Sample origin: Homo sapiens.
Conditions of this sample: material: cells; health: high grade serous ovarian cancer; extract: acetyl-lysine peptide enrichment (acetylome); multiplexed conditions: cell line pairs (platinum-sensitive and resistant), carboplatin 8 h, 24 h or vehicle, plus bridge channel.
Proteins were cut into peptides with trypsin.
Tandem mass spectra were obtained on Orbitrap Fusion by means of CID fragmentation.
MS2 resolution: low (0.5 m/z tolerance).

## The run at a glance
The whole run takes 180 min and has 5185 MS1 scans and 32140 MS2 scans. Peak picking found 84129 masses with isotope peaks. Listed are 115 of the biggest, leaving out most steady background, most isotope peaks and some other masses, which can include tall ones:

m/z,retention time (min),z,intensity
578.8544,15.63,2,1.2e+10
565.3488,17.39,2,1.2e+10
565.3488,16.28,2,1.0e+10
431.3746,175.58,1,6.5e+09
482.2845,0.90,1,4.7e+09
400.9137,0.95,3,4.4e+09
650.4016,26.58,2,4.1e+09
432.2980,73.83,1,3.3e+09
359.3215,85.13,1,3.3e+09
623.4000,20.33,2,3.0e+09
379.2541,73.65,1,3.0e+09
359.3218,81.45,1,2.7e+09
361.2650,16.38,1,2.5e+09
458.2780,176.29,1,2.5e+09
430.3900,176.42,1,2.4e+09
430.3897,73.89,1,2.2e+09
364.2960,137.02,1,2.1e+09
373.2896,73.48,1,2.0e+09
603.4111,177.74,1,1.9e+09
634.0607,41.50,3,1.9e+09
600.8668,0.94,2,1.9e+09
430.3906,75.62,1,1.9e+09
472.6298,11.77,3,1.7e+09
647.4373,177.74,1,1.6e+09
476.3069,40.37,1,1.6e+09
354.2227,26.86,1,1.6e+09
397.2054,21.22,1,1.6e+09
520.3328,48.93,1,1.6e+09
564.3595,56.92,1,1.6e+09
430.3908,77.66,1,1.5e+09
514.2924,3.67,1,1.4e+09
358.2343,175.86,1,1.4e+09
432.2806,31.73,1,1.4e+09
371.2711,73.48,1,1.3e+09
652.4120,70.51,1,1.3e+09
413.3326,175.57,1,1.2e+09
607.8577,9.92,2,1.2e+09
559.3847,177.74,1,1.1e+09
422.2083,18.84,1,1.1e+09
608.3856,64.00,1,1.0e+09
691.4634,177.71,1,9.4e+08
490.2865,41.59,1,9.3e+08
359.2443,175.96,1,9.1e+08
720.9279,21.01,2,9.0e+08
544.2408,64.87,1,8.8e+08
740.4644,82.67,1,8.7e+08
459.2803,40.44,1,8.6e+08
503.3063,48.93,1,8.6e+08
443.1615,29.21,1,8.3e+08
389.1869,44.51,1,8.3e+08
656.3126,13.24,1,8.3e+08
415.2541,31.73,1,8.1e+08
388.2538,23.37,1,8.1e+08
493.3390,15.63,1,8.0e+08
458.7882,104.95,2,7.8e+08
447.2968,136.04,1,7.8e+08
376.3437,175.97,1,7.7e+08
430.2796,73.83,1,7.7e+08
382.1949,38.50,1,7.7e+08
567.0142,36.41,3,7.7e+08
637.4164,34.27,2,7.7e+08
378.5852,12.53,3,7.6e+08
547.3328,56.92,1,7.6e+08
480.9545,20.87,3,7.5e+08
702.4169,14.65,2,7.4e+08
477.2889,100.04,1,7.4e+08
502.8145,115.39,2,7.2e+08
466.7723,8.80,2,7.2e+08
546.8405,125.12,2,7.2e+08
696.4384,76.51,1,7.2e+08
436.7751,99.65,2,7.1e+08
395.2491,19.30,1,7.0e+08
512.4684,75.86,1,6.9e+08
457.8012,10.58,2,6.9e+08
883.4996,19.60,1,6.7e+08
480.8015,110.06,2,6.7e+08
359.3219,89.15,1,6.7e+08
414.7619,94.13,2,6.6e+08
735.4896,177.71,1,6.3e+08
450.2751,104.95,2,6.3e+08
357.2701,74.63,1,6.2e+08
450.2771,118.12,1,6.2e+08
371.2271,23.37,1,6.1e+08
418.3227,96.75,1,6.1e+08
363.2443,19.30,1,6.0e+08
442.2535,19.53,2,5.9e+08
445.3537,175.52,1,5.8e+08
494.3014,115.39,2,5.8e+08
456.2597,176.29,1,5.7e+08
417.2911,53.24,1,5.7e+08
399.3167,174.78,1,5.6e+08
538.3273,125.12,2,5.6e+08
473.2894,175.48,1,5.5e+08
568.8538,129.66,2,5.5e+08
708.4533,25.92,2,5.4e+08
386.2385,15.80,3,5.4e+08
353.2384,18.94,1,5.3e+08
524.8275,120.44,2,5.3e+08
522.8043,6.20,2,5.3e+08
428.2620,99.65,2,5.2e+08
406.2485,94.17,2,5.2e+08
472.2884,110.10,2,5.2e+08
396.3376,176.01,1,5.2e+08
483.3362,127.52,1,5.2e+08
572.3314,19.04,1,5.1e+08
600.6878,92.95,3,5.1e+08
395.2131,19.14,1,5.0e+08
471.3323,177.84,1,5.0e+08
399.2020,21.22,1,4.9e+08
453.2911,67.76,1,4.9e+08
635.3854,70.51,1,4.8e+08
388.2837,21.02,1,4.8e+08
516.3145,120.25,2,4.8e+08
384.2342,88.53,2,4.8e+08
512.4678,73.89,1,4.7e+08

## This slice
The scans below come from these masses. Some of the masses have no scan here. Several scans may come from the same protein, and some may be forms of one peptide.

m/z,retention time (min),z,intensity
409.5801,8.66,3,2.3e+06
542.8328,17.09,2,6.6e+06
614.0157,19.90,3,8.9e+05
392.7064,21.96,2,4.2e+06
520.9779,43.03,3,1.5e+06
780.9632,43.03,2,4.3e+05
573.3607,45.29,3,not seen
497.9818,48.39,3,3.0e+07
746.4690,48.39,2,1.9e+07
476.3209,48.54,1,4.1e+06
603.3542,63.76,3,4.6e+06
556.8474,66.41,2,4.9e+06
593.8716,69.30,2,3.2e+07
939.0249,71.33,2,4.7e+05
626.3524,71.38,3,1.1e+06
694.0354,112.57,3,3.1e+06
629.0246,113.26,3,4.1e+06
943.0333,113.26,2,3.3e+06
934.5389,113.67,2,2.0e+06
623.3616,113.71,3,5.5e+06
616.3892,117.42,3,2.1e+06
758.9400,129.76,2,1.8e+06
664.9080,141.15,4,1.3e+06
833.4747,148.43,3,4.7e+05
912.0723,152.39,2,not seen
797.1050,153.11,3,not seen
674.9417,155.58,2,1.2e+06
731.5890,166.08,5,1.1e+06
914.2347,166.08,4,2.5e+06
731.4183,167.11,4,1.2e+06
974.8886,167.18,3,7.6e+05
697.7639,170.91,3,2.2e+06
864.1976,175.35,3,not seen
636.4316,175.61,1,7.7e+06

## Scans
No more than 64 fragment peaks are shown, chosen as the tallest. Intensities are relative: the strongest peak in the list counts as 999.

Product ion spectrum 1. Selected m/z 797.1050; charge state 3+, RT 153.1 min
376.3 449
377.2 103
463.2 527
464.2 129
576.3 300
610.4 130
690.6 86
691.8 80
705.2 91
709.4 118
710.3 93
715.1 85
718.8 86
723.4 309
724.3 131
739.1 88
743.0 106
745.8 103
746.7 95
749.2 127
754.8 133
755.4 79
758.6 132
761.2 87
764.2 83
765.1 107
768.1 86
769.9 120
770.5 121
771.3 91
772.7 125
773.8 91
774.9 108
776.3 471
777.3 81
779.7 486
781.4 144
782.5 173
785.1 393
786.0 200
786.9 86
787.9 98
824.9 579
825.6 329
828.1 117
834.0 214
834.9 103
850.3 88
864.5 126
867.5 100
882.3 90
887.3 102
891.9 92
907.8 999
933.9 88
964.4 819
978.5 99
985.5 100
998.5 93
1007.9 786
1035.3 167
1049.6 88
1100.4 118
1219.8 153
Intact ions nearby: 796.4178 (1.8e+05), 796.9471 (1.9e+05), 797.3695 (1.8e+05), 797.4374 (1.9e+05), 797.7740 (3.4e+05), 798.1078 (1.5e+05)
Ion assignments:
- y_1, 376.3
- y_1 isotope, 377.2
- y_2, 463.2
- y_2 isotope, 464.2
- y_3, 576.3
- b_8++, 610.4
- b_9++, 690.6
- y_4, 723.4
- y_4 isotope, 724.3
- b_12-H2O++, 824.9
- b_12++, 834.0
- b_5, 864.5
- b_13++, 907.8
- b_14++, 964.4
- b_6, 978.5
- b_15-H2O++, 998.5
- b_15++, 1007.9
- b_7, 1049.6
- b_8, 1219.8
Peptide call: [TMT6plex]-VFQFLNAK[Acetyl]C[Carbamidomethyl]ESAFLSK[TMT6plex] [99%]

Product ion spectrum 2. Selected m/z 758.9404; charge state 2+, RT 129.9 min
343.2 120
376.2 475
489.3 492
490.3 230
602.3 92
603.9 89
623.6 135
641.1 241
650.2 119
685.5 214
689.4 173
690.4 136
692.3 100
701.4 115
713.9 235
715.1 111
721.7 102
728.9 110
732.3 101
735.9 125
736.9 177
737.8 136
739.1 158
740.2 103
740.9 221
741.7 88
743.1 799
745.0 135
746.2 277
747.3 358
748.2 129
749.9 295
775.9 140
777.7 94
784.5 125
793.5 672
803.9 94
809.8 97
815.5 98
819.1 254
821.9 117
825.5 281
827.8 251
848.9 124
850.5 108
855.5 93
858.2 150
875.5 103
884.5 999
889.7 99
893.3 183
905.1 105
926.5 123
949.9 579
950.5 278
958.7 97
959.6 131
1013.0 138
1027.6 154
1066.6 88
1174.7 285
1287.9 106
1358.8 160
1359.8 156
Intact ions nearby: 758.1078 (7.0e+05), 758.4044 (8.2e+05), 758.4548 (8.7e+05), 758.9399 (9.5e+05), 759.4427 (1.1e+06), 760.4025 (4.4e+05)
Ion assignments:
- b_1, 343.2
- y_5, 692.3
- precursor-H2O++, 749.9
- b_5, 825.5
- y_6, 855.5
- y_7, 926.5
- y_8, 1027.6
- b_7, 1066.6
- y_9, 1174.7
Peptide call: [TMT6plex]-LFTAYLQLYR [90%]

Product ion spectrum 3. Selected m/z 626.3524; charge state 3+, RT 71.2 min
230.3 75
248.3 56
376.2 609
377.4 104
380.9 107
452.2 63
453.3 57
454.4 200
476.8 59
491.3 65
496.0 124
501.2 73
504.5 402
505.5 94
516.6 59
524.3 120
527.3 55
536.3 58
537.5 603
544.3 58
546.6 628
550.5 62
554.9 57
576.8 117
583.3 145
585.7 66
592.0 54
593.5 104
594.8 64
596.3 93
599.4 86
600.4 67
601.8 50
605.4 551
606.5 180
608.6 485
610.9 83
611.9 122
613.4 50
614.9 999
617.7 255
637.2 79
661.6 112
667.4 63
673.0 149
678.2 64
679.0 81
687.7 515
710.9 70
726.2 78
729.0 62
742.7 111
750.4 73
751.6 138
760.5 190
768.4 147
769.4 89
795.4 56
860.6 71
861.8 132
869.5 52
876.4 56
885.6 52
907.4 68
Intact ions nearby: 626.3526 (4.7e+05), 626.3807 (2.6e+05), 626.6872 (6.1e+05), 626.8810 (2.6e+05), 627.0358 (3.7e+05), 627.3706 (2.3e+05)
Ion assignments:
- y_1, 376.2
- y_1 isotope, 377.4
- b_6++, 380.9
- b_7++, 454.4
- b_8-H2O++, 496.0
- y_2, 504.5
- y_2 isotope, 505.5
- b_4-H2O, 544.3
- b_9-H2O++, 546.6
- y_3, 605.4
- y_3 isotope, 606.5
- y_8++, 608.6
- b_5, 661.6
- b_11++, 687.7
- y_4-H2O, 750.4
- b_12++, 751.6
- b_6, 760.5
- y_4, 768.4
- y_4 isotope, 769.4
- y_5, 869.5
- b_7, 907.4
Peptide call: [TMT6plex]-SSASVVFTTYTQK[TMT6plex] [99%]

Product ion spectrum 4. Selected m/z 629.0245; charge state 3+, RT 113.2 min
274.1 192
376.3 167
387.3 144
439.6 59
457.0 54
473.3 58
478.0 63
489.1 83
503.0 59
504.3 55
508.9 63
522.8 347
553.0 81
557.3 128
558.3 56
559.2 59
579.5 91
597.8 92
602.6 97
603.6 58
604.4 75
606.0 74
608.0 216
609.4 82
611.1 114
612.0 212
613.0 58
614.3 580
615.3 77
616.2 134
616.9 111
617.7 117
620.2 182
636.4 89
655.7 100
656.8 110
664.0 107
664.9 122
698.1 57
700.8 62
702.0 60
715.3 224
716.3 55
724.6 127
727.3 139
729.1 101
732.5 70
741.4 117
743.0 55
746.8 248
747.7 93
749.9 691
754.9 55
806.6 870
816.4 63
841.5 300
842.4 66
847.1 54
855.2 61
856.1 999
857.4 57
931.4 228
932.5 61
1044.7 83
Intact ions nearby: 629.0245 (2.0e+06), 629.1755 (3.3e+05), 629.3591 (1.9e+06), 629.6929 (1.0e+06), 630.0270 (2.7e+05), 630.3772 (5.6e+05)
Ion assignments:
- y_2, 274.1
- y_3, 387.3
- b_8++, 522.8
- y_4, 557.3
- y_4 isotope, 558.3
- b_3, 559.2
- y_5, 614.3
- y_5 isotope, 615.3
- b_4, 616.2
- b_10++, 636.4
- y_12++, 664.0
- b_11++, 664.9
- b_5, 715.3
- b_5 isotope, 716.3
- y_6, 727.3
- b_12++, 749.9
- b_13++, 806.6
- b_6, 816.4
- y_7, 841.5
- y_7 isotope, 842.4
- b_14++, 856.1
- b_7, 931.4
- b_7 isotope, 932.5
Peptide call: [TMT6plex]-DVDGVTDINLGK[Acetyl]LVR [99%]

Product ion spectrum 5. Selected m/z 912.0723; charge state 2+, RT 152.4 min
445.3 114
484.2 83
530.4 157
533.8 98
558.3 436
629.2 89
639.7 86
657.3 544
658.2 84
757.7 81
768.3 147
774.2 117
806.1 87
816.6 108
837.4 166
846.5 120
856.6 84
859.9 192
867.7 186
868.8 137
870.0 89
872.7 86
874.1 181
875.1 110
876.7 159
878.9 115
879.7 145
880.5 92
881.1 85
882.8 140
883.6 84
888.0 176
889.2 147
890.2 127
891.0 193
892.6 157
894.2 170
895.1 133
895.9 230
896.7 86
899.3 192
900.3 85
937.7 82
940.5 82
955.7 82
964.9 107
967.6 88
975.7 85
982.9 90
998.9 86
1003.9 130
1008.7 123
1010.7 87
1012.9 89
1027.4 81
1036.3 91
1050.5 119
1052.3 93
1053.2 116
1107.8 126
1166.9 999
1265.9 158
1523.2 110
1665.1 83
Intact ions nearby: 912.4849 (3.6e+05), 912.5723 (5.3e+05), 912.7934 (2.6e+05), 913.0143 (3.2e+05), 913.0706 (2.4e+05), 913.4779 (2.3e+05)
Ion assignments:
- b_3, 445.3
- a_4, 530.4
- b_4, 558.3
- b_5, 657.3
- b_5 isotope, 658.2
- y_7, 757.7
- y_8, 856.6
- y_9-H2O, 937.7
- y_9, 955.7
- b_8, 967.6
- y_11, 1166.9
- y_12, 1265.9
- y_15, 1523.2
Peptide call: [TMT6plex]-ASGLVPNVVVLVATVR [99%]

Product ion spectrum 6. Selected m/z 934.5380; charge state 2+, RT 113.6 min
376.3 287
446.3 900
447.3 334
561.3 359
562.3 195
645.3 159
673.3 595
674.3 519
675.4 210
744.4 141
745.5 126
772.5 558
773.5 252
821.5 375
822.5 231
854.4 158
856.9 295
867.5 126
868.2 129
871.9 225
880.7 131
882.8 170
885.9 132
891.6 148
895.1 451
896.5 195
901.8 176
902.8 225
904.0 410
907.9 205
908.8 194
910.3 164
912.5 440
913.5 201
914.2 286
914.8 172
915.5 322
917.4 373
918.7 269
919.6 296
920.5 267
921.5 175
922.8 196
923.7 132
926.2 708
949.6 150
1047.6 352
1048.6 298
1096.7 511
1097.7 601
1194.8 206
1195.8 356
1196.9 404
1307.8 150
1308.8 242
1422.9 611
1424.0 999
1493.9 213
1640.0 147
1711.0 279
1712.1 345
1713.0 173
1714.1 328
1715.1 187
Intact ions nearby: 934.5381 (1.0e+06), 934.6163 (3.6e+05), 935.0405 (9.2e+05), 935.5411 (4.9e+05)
Ion assignments:
- y_1, 376.3
- b_2, 446.3
- y_3, 561.3
- a_4, 645.3
- b_4, 673.3
- a_5, 744.4
- b_5, 772.5
- b_5 isotope, 773.5
- y_5, 821.5
- y_5 isotope, 822.5
- a_6, 891.6
- b_6, 919.6
- y_6, 949.6
- b_7, 1047.6
- b_7 isotope, 1048.6
- y_7, 1096.7
- b_8, 1194.8
- y_8, 1195.8
- b_9, 1307.8
- y_10, 1422.9
Peptide call: [TMT6plex]-TDGK[Acetyl]VFQFLNAK[TMT6plex] [99%]

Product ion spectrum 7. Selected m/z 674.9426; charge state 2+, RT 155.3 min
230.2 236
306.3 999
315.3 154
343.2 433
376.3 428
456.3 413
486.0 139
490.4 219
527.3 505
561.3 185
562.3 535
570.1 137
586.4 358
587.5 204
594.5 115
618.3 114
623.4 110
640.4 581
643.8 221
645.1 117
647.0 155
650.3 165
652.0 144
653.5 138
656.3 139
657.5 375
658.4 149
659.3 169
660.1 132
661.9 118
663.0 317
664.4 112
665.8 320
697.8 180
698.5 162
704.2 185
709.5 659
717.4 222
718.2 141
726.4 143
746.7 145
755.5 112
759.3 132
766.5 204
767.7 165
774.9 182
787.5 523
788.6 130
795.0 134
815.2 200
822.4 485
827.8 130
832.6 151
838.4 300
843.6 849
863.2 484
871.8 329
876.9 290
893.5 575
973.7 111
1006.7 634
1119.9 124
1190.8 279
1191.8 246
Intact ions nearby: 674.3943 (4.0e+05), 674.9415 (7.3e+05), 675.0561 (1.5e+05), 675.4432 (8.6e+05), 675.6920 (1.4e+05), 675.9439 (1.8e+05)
Ion assignments:
- a_1, 315.3
- b_1, 343.2
- y_1, 376.3
- b_2, 456.3
- b_3, 527.3
- y_2, 562.3
- b_4, 640.4
- precursor-H2O++, 665.8
- y_3, 709.5
- b_5, 787.5
- b_5 isotope, 788.6
- y_4, 822.4
- y_5, 893.5
- b_6, 973.7
- y_6, 1006.7
Peptide call: [TMT6plex]-LIALFWK[TMT6plex] [90%]; else [TMT6plex]-LLAIFWK[TMT6plex] [5%]
The I/L forms fit the peaks equally well.

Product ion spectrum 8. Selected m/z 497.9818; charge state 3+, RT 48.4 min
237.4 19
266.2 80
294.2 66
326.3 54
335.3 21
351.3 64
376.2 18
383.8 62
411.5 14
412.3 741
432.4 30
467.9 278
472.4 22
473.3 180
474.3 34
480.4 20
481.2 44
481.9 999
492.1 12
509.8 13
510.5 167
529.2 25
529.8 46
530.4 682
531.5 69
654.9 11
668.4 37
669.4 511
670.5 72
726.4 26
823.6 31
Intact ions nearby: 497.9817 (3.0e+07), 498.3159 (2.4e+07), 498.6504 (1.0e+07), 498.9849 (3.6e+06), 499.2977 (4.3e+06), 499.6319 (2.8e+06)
Ion assignments:
- y_3++, 266.2
- b_4++, 335.3
- y_1, 376.2
- b_5++, 383.8
- y_6++, 412.3
- b_6++, 432.4
- y_2, 473.3
- y_2 isotope, 474.3
- b_7++, 481.9
- b_8++, 510.5
- y_3, 530.4
- y_3 isotope, 531.5
- b_4, 669.4
- b_4 isotope, 670.5
- y_5, 726.4
- y_6, 823.6
Peptide call: [TMT6plex]-APTK[Acetyl]PPVGPK[TMT6plex] [99%]

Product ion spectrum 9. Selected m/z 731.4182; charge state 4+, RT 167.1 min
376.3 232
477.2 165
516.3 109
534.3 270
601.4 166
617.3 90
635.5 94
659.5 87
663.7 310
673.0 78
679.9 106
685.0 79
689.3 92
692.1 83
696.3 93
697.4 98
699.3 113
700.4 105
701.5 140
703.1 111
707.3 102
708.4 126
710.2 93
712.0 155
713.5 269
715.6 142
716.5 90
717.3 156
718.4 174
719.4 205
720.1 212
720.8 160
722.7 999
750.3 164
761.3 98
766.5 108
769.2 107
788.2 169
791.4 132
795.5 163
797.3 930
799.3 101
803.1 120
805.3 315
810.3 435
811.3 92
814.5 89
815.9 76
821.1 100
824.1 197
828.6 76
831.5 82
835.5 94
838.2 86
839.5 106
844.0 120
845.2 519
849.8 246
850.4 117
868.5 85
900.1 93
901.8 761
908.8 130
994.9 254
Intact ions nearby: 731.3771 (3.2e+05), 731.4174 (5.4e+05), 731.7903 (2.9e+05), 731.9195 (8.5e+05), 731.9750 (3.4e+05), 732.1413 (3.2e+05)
Ion assignments:
- y_1, 376.3
- y_2, 477.2
- y_3-H2O, 516.3
- y_3, 534.3
- y_4, 635.5
- y_5, 750.3
- b_12++, 795.5
- y_12++, 805.3
- b_13++, 845.2
- b_6, 868.5
- b_14++, 901.8
Peptide call: [TMT6plex]-DLLLAIHPPNYIVLWNADTGTK[TMT6plex] [99%]

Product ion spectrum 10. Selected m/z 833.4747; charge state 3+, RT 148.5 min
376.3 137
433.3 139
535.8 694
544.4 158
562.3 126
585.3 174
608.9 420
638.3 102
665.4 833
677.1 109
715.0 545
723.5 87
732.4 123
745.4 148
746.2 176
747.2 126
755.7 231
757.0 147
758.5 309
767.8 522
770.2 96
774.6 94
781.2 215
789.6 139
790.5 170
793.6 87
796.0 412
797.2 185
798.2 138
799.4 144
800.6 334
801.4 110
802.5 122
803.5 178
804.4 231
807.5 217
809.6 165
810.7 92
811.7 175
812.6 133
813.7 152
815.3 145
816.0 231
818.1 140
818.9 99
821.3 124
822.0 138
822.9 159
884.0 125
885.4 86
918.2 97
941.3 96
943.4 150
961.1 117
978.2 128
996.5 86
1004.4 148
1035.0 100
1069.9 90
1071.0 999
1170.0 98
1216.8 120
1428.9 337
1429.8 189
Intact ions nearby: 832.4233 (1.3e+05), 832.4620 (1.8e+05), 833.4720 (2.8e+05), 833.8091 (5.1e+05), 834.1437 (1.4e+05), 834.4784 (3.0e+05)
Ion assignments:
- y_1, 376.3
- y_2, 433.3
- y_7++, 535.8
- y_3-H2O or b_7++, 544.4
- y_3, 562.3
- y_8++, 585.3
- b_8++, 608.9
- b_9++, 665.4
- b_10++, 715.0
- y_4, 732.4
- b_13++, 884.0
- y_7, 1071.0
- b_8, 1216.8
- b_10, 1428.9
- b_10 isotope, 1429.8
Peptide call: [TMT6plex]-ALPFWNEEIVPQIK[Acetyl]EGK[TMT6plex] [90%]

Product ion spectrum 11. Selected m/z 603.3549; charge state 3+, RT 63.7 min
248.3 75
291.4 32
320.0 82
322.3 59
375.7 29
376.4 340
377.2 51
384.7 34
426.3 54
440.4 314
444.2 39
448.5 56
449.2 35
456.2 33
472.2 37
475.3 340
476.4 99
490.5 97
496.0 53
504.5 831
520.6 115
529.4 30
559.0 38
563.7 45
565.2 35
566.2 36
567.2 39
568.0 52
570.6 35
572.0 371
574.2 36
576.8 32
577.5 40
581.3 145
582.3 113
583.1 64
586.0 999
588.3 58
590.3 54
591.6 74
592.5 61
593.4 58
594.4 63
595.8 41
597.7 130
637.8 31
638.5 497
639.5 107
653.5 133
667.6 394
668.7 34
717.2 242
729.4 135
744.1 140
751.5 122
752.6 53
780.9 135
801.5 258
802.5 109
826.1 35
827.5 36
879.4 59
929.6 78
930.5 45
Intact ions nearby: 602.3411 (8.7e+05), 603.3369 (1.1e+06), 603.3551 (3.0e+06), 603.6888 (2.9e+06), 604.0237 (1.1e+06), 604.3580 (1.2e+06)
Ion assignments:
- b_4++ or y_3++, 320.0
- y_1 or b_5++, 376.4
- b_2-H2O, 426.3
- b_6++, 440.4
- b_2, 444.2
- y_2, 475.3
- y_2 isotope, 476.4
- b_7++, 504.5
- y_6++, 529.4
- b_3, 581.3
- y_7++ or b_8++, 586.0
- precursor-H2O+++, 597.7
- y_3, 638.5
- y_3 isotope, 639.5
- b_9++, 667.6
- b_10++, 717.2
- b_5, 751.5
- b_5 isotope, 752.6
- y_4, 801.5
- y_4 isotope, 802.5
- y_5, 929.6
- y_5 isotope, 930.5
Peptide call: [TMT6plex]-TLHGLQQYYVK[TMT6plex] [99%]

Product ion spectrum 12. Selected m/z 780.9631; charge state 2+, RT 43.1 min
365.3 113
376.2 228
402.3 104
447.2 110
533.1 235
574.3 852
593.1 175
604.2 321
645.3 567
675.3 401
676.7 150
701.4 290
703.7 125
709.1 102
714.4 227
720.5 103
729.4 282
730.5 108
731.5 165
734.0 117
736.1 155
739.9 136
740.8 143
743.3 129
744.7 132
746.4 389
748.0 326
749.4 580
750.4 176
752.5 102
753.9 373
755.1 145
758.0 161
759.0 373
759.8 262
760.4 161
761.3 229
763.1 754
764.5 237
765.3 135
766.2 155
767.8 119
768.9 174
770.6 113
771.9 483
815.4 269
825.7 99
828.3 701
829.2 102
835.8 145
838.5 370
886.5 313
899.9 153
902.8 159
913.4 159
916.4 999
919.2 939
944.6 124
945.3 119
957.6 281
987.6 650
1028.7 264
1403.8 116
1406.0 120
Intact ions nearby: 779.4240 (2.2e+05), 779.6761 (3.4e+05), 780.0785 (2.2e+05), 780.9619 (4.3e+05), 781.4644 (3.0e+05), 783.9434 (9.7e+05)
Ion assignments:
- y_1, 376.2
- b_2, 402.3
- b_3, 533.1
- y_3, 574.3
- b_4, 604.2
- y_4, 645.3
- b_5, 675.3
- b_6, 746.4
- precursor-H2O++, 771.9
- y_5, 815.4
- y_6, 886.5
- b_7, 916.4
- y_7, 957.6
- b_8, 987.6
- y_8, 1028.7
Peptide call: [TMT6plex]-TAMAAAK[Acetyl]APTK[TMT6plex] [99%]

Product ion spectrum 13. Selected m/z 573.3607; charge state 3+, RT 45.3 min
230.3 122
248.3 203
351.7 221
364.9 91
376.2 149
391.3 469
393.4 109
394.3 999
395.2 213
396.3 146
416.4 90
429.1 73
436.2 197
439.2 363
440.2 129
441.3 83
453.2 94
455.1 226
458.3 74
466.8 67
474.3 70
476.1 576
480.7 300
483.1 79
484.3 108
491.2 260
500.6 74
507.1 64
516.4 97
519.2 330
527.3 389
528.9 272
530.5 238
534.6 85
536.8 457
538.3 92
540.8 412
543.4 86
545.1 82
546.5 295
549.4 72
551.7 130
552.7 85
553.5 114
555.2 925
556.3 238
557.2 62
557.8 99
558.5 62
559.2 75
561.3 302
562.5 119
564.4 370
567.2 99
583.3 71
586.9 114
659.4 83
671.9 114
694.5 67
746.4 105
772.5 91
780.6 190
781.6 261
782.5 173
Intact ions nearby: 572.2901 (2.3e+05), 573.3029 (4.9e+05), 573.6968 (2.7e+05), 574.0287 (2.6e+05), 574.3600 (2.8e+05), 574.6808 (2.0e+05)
Ion assignments:
- b_2++, 351.7
- y_1, 376.2
- b_3++, 416.4
- b_4++, 480.7
- b_5++, 530.5
- y_2, 546.5
- b_6++, 586.9
- y_3, 659.4
- b_7++, 671.9
Peptide call: [TMT6plex]-K[TMT6plex]DEEVLK[Acetyl]K[TMT6plex] [90%]

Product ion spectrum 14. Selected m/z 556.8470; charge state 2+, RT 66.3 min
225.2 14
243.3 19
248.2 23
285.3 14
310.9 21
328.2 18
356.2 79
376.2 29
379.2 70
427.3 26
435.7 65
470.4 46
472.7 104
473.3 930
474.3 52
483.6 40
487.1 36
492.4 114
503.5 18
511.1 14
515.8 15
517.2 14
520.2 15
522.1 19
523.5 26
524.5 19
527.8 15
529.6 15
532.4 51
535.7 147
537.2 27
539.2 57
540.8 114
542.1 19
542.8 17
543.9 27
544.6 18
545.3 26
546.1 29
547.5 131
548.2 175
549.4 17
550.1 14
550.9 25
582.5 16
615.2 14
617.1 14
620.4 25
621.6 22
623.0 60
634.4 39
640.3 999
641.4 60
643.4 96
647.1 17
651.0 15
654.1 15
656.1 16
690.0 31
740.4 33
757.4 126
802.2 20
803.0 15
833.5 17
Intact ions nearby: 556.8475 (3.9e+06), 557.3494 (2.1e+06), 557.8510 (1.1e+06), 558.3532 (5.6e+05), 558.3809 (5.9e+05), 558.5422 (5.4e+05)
Ion assignments:
- b_3, 356.2
- y_1, 376.2
- y_4++, 379.2
- y_2, 473.3
- y_2 isotope, 474.3
- y_6++, 492.4
- precursor-H2O++, 547.5
- b_5, 640.3
- b_5 isotope, 641.4
- y_3, 643.4
- y_4-NH3, 740.4
- y_4, 757.4
Peptide call: [Acetyl]-SLLNK[Acetyl]PK[TMT6plex] [99%]

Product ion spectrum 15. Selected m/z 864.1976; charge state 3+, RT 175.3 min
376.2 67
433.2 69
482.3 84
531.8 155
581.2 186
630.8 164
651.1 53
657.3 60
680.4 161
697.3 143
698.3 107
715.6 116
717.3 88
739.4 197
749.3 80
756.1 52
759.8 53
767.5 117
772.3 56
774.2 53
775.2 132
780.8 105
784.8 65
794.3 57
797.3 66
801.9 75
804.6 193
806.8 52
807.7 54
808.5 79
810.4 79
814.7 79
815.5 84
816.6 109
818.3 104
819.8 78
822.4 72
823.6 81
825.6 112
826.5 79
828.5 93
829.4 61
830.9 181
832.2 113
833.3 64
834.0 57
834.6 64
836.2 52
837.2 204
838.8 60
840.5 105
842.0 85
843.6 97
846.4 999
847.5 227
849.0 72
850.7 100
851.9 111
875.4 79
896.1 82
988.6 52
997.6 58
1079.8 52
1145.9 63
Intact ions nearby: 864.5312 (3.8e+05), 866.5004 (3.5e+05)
Ion assignments:
- y_1, 376.2
- y_2, 433.2
- b_10++, 630.8
- b_11++, 680.4
- y_12++, 715.6
- y_4, 717.3
- y_5, 804.6
- y_14++, 814.7
- y_6, 875.4
- y_7, 988.6
- b_19++, 1079.8
- y_20++, 1145.9
Peptide call: [TMT6plex]-APIPIELVVVVAATLASHFGK[TMT6plex] [99%]

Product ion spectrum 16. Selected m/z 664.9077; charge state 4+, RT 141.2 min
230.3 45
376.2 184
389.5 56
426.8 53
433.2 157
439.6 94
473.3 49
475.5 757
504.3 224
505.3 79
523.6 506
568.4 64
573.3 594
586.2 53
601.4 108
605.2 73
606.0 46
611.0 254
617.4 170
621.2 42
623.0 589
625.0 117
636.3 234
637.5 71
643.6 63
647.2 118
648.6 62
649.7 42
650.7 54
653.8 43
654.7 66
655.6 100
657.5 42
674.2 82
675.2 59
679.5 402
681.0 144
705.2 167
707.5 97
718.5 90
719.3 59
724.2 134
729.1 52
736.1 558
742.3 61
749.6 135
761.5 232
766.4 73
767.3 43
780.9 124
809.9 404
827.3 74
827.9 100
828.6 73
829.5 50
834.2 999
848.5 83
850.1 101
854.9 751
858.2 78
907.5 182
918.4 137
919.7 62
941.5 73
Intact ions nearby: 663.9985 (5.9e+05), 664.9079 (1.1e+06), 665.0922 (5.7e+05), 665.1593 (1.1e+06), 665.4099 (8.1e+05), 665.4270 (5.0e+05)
Ion assignments:
- y_1, 376.2
- y_2, 433.2
- b_6++, 475.5
- y_3, 504.3
- y_3 isotope, 505.3
- b_8++, 568.4
- y_4, 617.4
- b_3, 621.2
- b_9++, 625.0
- y_10++, 655.6
- b_10++, 674.2
- y_17+++, 679.5
- b_16+++, 681.0
- y_11++, 705.2
- b_17+++, 718.5
- b_11++, 724.2
- y_12++, 761.5
- b_12++, 780.9
- y_14++, 854.9
- y_7, 941.5
Peptide call: [TMT6plex]-MFLRGDSVIVVLRNPLIAGK[TMT6plex] [99%]

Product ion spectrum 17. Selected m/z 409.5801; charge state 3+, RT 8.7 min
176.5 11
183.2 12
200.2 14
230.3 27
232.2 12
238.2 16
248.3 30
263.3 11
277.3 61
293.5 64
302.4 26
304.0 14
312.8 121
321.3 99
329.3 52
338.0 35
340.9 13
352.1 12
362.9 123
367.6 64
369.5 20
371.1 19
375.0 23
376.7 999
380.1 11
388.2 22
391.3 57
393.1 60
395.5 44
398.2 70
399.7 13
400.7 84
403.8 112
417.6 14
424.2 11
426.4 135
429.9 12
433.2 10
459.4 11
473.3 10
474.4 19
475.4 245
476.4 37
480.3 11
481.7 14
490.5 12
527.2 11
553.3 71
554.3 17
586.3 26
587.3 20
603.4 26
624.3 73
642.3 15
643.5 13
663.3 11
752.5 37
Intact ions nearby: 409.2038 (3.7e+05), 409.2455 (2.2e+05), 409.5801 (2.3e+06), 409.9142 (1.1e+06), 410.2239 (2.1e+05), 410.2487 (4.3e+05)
Ion assignments:
- b_3++, 277.3
- y_3++, 302.4
- b_4++, 312.8
- y_4++, 338.0
- b_5++, 376.7
- precursor-H2O+++, 403.8
- b_6++, 426.4
- y_2, 475.4
- y_2 isotope, 476.4
- b_3, 553.3
- b_3 isotope, 554.3
- y_3-NH3, 586.3
- y_3, 603.4
- b_4, 624.3
- b_5, 752.5
Peptide call: [TMT6plex]-HGEAQVK[TMT6plex] [99%]

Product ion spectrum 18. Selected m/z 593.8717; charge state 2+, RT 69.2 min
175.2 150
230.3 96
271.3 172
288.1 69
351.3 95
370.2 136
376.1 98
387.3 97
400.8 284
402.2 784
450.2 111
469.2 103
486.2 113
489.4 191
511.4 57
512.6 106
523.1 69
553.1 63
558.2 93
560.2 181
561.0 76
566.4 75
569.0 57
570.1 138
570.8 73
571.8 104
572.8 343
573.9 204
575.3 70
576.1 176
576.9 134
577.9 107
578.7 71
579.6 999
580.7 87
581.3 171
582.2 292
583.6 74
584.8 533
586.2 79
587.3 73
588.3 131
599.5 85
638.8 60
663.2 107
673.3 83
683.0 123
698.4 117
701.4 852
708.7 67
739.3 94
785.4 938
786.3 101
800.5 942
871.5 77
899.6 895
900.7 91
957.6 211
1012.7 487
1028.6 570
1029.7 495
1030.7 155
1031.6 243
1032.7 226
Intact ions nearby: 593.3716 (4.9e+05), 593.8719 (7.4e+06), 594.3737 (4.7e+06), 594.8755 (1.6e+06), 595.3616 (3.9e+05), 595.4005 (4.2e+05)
Ion assignments:
- y_1, 175.2
- y_2-NH3, 271.3
- y_2, 288.1
- y_3-NH3, 370.2
- y_3, 387.3
- b_2, 402.2
- y_4, 486.2
- b_3, 489.4
- precursor-H2O++, 584.8
- b_4, 588.3
- y_5, 599.5
- y_6, 698.4
- b_5, 701.4
- y_7, 785.4
- y_7 isotope, 786.3
- b_6, 800.5
- a_7, 871.5
- b_7, 899.6
- b_8, 1012.7
Peptide call: [TMT6plex]-GDSVIVVLR [99%]

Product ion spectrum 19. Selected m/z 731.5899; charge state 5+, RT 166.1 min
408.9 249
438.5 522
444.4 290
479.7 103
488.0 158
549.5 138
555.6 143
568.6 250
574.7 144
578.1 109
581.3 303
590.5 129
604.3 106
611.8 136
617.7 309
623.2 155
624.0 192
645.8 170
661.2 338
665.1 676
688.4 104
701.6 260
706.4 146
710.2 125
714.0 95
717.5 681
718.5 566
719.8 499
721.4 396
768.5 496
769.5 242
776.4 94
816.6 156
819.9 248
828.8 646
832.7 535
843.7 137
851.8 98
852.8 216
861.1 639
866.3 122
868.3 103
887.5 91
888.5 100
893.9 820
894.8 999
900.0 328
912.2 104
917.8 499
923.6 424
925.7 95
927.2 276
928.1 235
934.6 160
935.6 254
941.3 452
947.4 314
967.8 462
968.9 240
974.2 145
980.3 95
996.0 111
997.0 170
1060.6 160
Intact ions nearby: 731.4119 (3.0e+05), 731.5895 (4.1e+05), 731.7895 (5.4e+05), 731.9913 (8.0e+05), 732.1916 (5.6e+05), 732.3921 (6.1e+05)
Ion assignments:
- y_6++, 488.0
- b_3, 604.3
- b_10++, 665.1
- b_4, 717.5
- y_10++, 768.5
- b_5, 816.6
- b_13++, 828.8
- y_12++, 861.1
- b_6, 887.5
- b_14++, 893.9
- y_13++, 934.6
- b_15++, 967.8
- b_16++, 996.0
Peptide call: [TMT6plex]-NIFLVAATLRPETMFGQTNC[Carbamidomethyl]WVRPDMK[TMT6plex] [99%]

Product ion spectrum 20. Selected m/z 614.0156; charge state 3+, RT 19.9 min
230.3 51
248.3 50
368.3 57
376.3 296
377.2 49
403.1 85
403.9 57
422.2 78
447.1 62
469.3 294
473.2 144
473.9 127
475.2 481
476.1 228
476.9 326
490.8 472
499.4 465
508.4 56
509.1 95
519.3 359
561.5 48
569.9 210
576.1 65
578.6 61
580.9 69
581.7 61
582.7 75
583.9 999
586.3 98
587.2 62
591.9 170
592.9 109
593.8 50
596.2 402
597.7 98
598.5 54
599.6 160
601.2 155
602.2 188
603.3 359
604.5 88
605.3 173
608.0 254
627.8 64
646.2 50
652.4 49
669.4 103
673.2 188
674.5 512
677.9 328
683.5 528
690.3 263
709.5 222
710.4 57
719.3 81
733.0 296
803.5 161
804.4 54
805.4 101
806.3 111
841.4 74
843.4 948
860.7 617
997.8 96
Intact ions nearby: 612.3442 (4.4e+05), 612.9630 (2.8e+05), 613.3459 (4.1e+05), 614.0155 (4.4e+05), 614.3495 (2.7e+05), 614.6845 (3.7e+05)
Against scan 17, this peptide measures about 613.31 Da heavier. Shared peaks include scan 17's y_2 and y_3. Shifted by that mass, divided by the ion's charge: that scan's b_3++ to 583.9 (b_9++ here), b_5++ to 683.5 (b_11++ here), b_6++ to 733.0 (b_12++ here).
Ion assignments:
- y_1, 376.3
- y_1 isotope, 377.2
- y_2, 475.2
- b_7++, 490.8
- y_7++, 499.4
- b_8++, 519.3
- b_9++, 583.9
- y_3-NH3, 586.3
- b_4, 602.2
- y_3, 603.3
- y_3 isotope, 604.5
- precursor-H2O+++, 608.0
- b_5, 673.2
- y_4, 674.5
- b_11++, 683.5
- b_12++, 733.0
- y_5, 803.5
- y_5 isotope, 804.4
- b_6, 843.4
Peptide call: [TMT6plex]-AETAAK[Acetyl]HGEAQVK[TMT6plex] [99%]

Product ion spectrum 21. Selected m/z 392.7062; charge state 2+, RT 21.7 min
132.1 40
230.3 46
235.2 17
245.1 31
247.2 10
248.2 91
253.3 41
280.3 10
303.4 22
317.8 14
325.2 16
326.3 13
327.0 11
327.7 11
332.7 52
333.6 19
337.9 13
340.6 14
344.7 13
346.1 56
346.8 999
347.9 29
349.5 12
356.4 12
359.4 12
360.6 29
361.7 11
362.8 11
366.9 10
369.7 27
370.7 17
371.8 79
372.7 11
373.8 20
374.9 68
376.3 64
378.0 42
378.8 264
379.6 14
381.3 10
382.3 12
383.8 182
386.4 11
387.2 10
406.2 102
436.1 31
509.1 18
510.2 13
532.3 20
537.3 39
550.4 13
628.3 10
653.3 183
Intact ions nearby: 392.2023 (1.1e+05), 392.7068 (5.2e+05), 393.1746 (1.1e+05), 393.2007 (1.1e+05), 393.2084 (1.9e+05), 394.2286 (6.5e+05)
Ion assignments: no assignments
Peptide call: none found

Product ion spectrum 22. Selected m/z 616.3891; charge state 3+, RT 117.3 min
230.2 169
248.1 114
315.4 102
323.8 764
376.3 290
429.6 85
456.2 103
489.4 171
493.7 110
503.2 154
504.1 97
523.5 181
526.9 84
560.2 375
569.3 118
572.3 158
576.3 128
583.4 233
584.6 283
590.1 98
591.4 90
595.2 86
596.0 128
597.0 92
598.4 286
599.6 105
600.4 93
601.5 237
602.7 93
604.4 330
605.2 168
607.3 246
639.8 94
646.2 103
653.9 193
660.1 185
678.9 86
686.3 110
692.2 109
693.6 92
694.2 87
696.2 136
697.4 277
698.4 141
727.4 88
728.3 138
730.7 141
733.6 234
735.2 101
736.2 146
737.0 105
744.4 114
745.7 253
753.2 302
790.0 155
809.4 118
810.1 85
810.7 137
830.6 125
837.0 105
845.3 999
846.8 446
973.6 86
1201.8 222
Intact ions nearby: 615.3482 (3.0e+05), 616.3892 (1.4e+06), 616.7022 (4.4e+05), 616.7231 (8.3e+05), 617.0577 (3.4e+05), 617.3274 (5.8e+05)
Ion assignments:
- a_1, 315.4
- y_3++, 323.8
- y_1, 376.3
- b_2, 456.2
- b_3, 569.3
- b_8++, 601.5
- y_8++, 639.8
- b_4, 697.4
- b_4 isotope, 698.4
- y_10++, 753.2
- b_5, 810.7
- b_6, 973.6
- b_8, 1201.8
Peptide call: [TMT6plex]-LLLQLYLDNRK[TMT6plex] [99%]

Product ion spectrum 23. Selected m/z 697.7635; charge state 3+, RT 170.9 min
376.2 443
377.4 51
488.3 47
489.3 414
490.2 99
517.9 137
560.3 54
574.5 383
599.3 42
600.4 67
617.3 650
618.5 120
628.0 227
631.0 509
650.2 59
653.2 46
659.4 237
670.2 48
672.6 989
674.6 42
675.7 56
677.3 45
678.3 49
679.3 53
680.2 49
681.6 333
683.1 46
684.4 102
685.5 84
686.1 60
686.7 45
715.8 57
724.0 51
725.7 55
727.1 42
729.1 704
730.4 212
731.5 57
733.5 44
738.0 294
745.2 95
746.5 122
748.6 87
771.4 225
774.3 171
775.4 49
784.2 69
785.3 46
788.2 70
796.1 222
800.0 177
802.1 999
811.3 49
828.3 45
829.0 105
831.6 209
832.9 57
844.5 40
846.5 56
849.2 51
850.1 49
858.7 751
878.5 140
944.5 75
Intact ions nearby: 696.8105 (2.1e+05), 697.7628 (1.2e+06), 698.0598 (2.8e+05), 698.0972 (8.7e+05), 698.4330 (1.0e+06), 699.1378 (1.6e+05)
Ion assignments:
- y_1, 376.2
- y_1 isotope, 377.4
- y_2, 489.3
- b_6++, 517.9
- b_7++, 574.5
- y_3, 617.3
- y_3 isotope, 618.5
- b_8++, 631.0
- y_9++, 659.4
- b_9-H2O++, 672.6
- b_9++, 681.6
- b_10-H2O++, 729.1
- y_4, 730.4
- y_4 isotope, 731.5
- b_10++, 738.0
- b_4, 774.3
- b_4 isotope, 775.4
- b_11++, 802.1
- y_5, 831.6
- b_12++, 858.7
- y_6, 944.5
Peptide call: [TMT6plex]-FLHFPYLLTLQLK[TMT6plex] [99%]

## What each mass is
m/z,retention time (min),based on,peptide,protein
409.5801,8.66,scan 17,[TMT6plex]-HGEAQVK[TMT6plex],PGAM1 (or a close relative)
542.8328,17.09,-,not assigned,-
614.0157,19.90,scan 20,[TMT6plex]-AETAAK[Acetyl]HGEAQVK[TMT6plex],PGAM1 (or a close relative)
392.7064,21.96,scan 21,not assigned,-
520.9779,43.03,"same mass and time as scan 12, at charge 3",[TMT6plex]-TAMAAAK[Acetyl]APTK[TMT6plex],RPL24
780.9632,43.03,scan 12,[TMT6plex]-TAMAAAK[Acetyl]APTK[TMT6plex],RPL24
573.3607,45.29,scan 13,[TMT6plex]-K[TMT6plex]DEEVLK[Acetyl]K[TMT6plex],DDX39A (or a close relative)
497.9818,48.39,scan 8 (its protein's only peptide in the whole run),[TMT6plex]-APTK[Acetyl]PPVGPK[TMT6plex],EAF1 (rests on one peptide)
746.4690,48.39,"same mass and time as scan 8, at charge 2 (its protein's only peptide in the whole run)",[TMT6plex]-APTK[Acetyl]PPVGPK[TMT6plex],EAF1 (rests on one peptide)
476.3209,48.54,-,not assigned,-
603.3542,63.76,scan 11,[TMT6plex]-TLHGLQQYYVK[TMT6plex],DDX39A (or a close relative)
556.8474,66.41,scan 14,[Acetyl]-SLLNK[Acetyl]PK[TMT6plex],SNRPD2
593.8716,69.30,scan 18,[TMT6plex]-GDSVIVVLR,SNRPD2
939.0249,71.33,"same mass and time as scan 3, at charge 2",[TMT6plex]-SSASVVFTTYTQK[TMT6plex],GET4
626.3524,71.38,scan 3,[TMT6plex]-SSASVVFTTYTQK[TMT6plex],GET4
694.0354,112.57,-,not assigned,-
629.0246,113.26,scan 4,[TMT6plex]-DVDGVTDINLGK[Acetyl]LVR,MTHFD1L
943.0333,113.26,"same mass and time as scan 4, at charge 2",[TMT6plex]-DVDGVTDINLGK[Acetyl]LVR,MTHFD1L
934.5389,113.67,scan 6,[TMT6plex]-TDGK[Acetyl]VFQFLNAK[TMT6plex],RPL24
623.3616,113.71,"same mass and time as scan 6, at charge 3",[TMT6plex]-TDGK[Acetyl]VFQFLNAK[TMT6plex],RPL24
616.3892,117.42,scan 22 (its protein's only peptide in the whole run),[TMT6plex]-LLLQLYLDNRK[TMT6plex],COMMD2 (rests on one peptide)
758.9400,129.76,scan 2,[TMT6plex]-LFTAYLQLYR,POLR1A
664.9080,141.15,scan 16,[TMT6plex]-MFLRGDSVIVVLRNPLIAGK[TMT6plex],SNRPD2
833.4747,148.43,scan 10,[TMT6plex]-ALPFWNEEIVPQIK[Acetyl]EGK[TMT6plex],PGAM1 (or a close relative)
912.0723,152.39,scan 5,[TMT6plex]-ASGLVPNVVVLVATVR,MTHFD1L
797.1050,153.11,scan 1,[TMT6plex]-VFQFLNAK[Acetyl]C[Carbamidomethyl]ESAFLSK[TMT6plex],RPL24
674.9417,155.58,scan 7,[TMT6plex]-LIALFWK[TMT6plex],POLR1A (or a close relative)
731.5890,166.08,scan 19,[TMT6plex]-NIFLVAATLRPETMFGQTNC[Carbamidomethyl]WVRPDMK[TMT6plex],LARS1
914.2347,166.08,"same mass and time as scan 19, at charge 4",[TMT6plex]-NIFLVAATLRPETMFGQTNC[Carbamidomethyl]WVRPDMK[TMT6plex],LARS1
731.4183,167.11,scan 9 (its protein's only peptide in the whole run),[TMT6plex]-DLLLAIHPPNYIVLWNADTGTK[TMT6plex],WDR11 (rests on one peptide)
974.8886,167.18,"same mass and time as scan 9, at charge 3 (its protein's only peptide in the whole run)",[TMT6plex]-DLLLAIHPPNYIVLWNADTGTK[TMT6plex],WDR11 (rests on one peptide)
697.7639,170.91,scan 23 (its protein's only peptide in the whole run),[TMT6plex]-FLHFPYLLTLQLK[TMT6plex],USP47 (rests on one peptide)
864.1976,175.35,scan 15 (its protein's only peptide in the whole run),[TMT6plex]-APIPIELVVVVAATLASHFGK[TMT6plex],SLC26A2 (rests on one peptide)
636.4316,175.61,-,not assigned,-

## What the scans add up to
- Scans 1, 6 and 12: 3 peptides of Large ribosomal subunit protein eL24 (RPL24, P83731). These scans cover residues 24-43 and 125-135 of its 157 residues.
- Scans 2 and 7: 2 peptides of DNA-directed RNA polymerase I subunit RPA1 (POLR1A, O95602). These scans cover residues 191-197 and 784-793 of its 1720 residues. 1 of the peptides could also come from a close relative.
- Scans 4 and 5: 2 peptides of Monofunctional C1-tetrahydrofolate synthase, mitochondrial (MTHFD1L, Q6UB35). These scans cover residues 178-192 and 730-745 of its 978 residues.
- Scans 10, 17 and 20: 3 peptides of Phosphoglycerate mutase 1 (PGAM1, P18669). These scans cover residues 101-113 and 163-179 of its 254 residues. Each could also come from a close relative.
- Scans 11 and 13: 2 peptides of ATP-dependent RNA helicase DDX39A (DDX39A, O00148). These scans cover residues 155-162 and 257-267 of its 427 residues. Each could also come from a close relative.
- Scans 14, 16 and 18: 3 peptides of Small nuclear ribonucleoprotein Sm D2 (SNRPD2, P62316). These scans cover residues 2-8 and 99-118 of its 118 residues.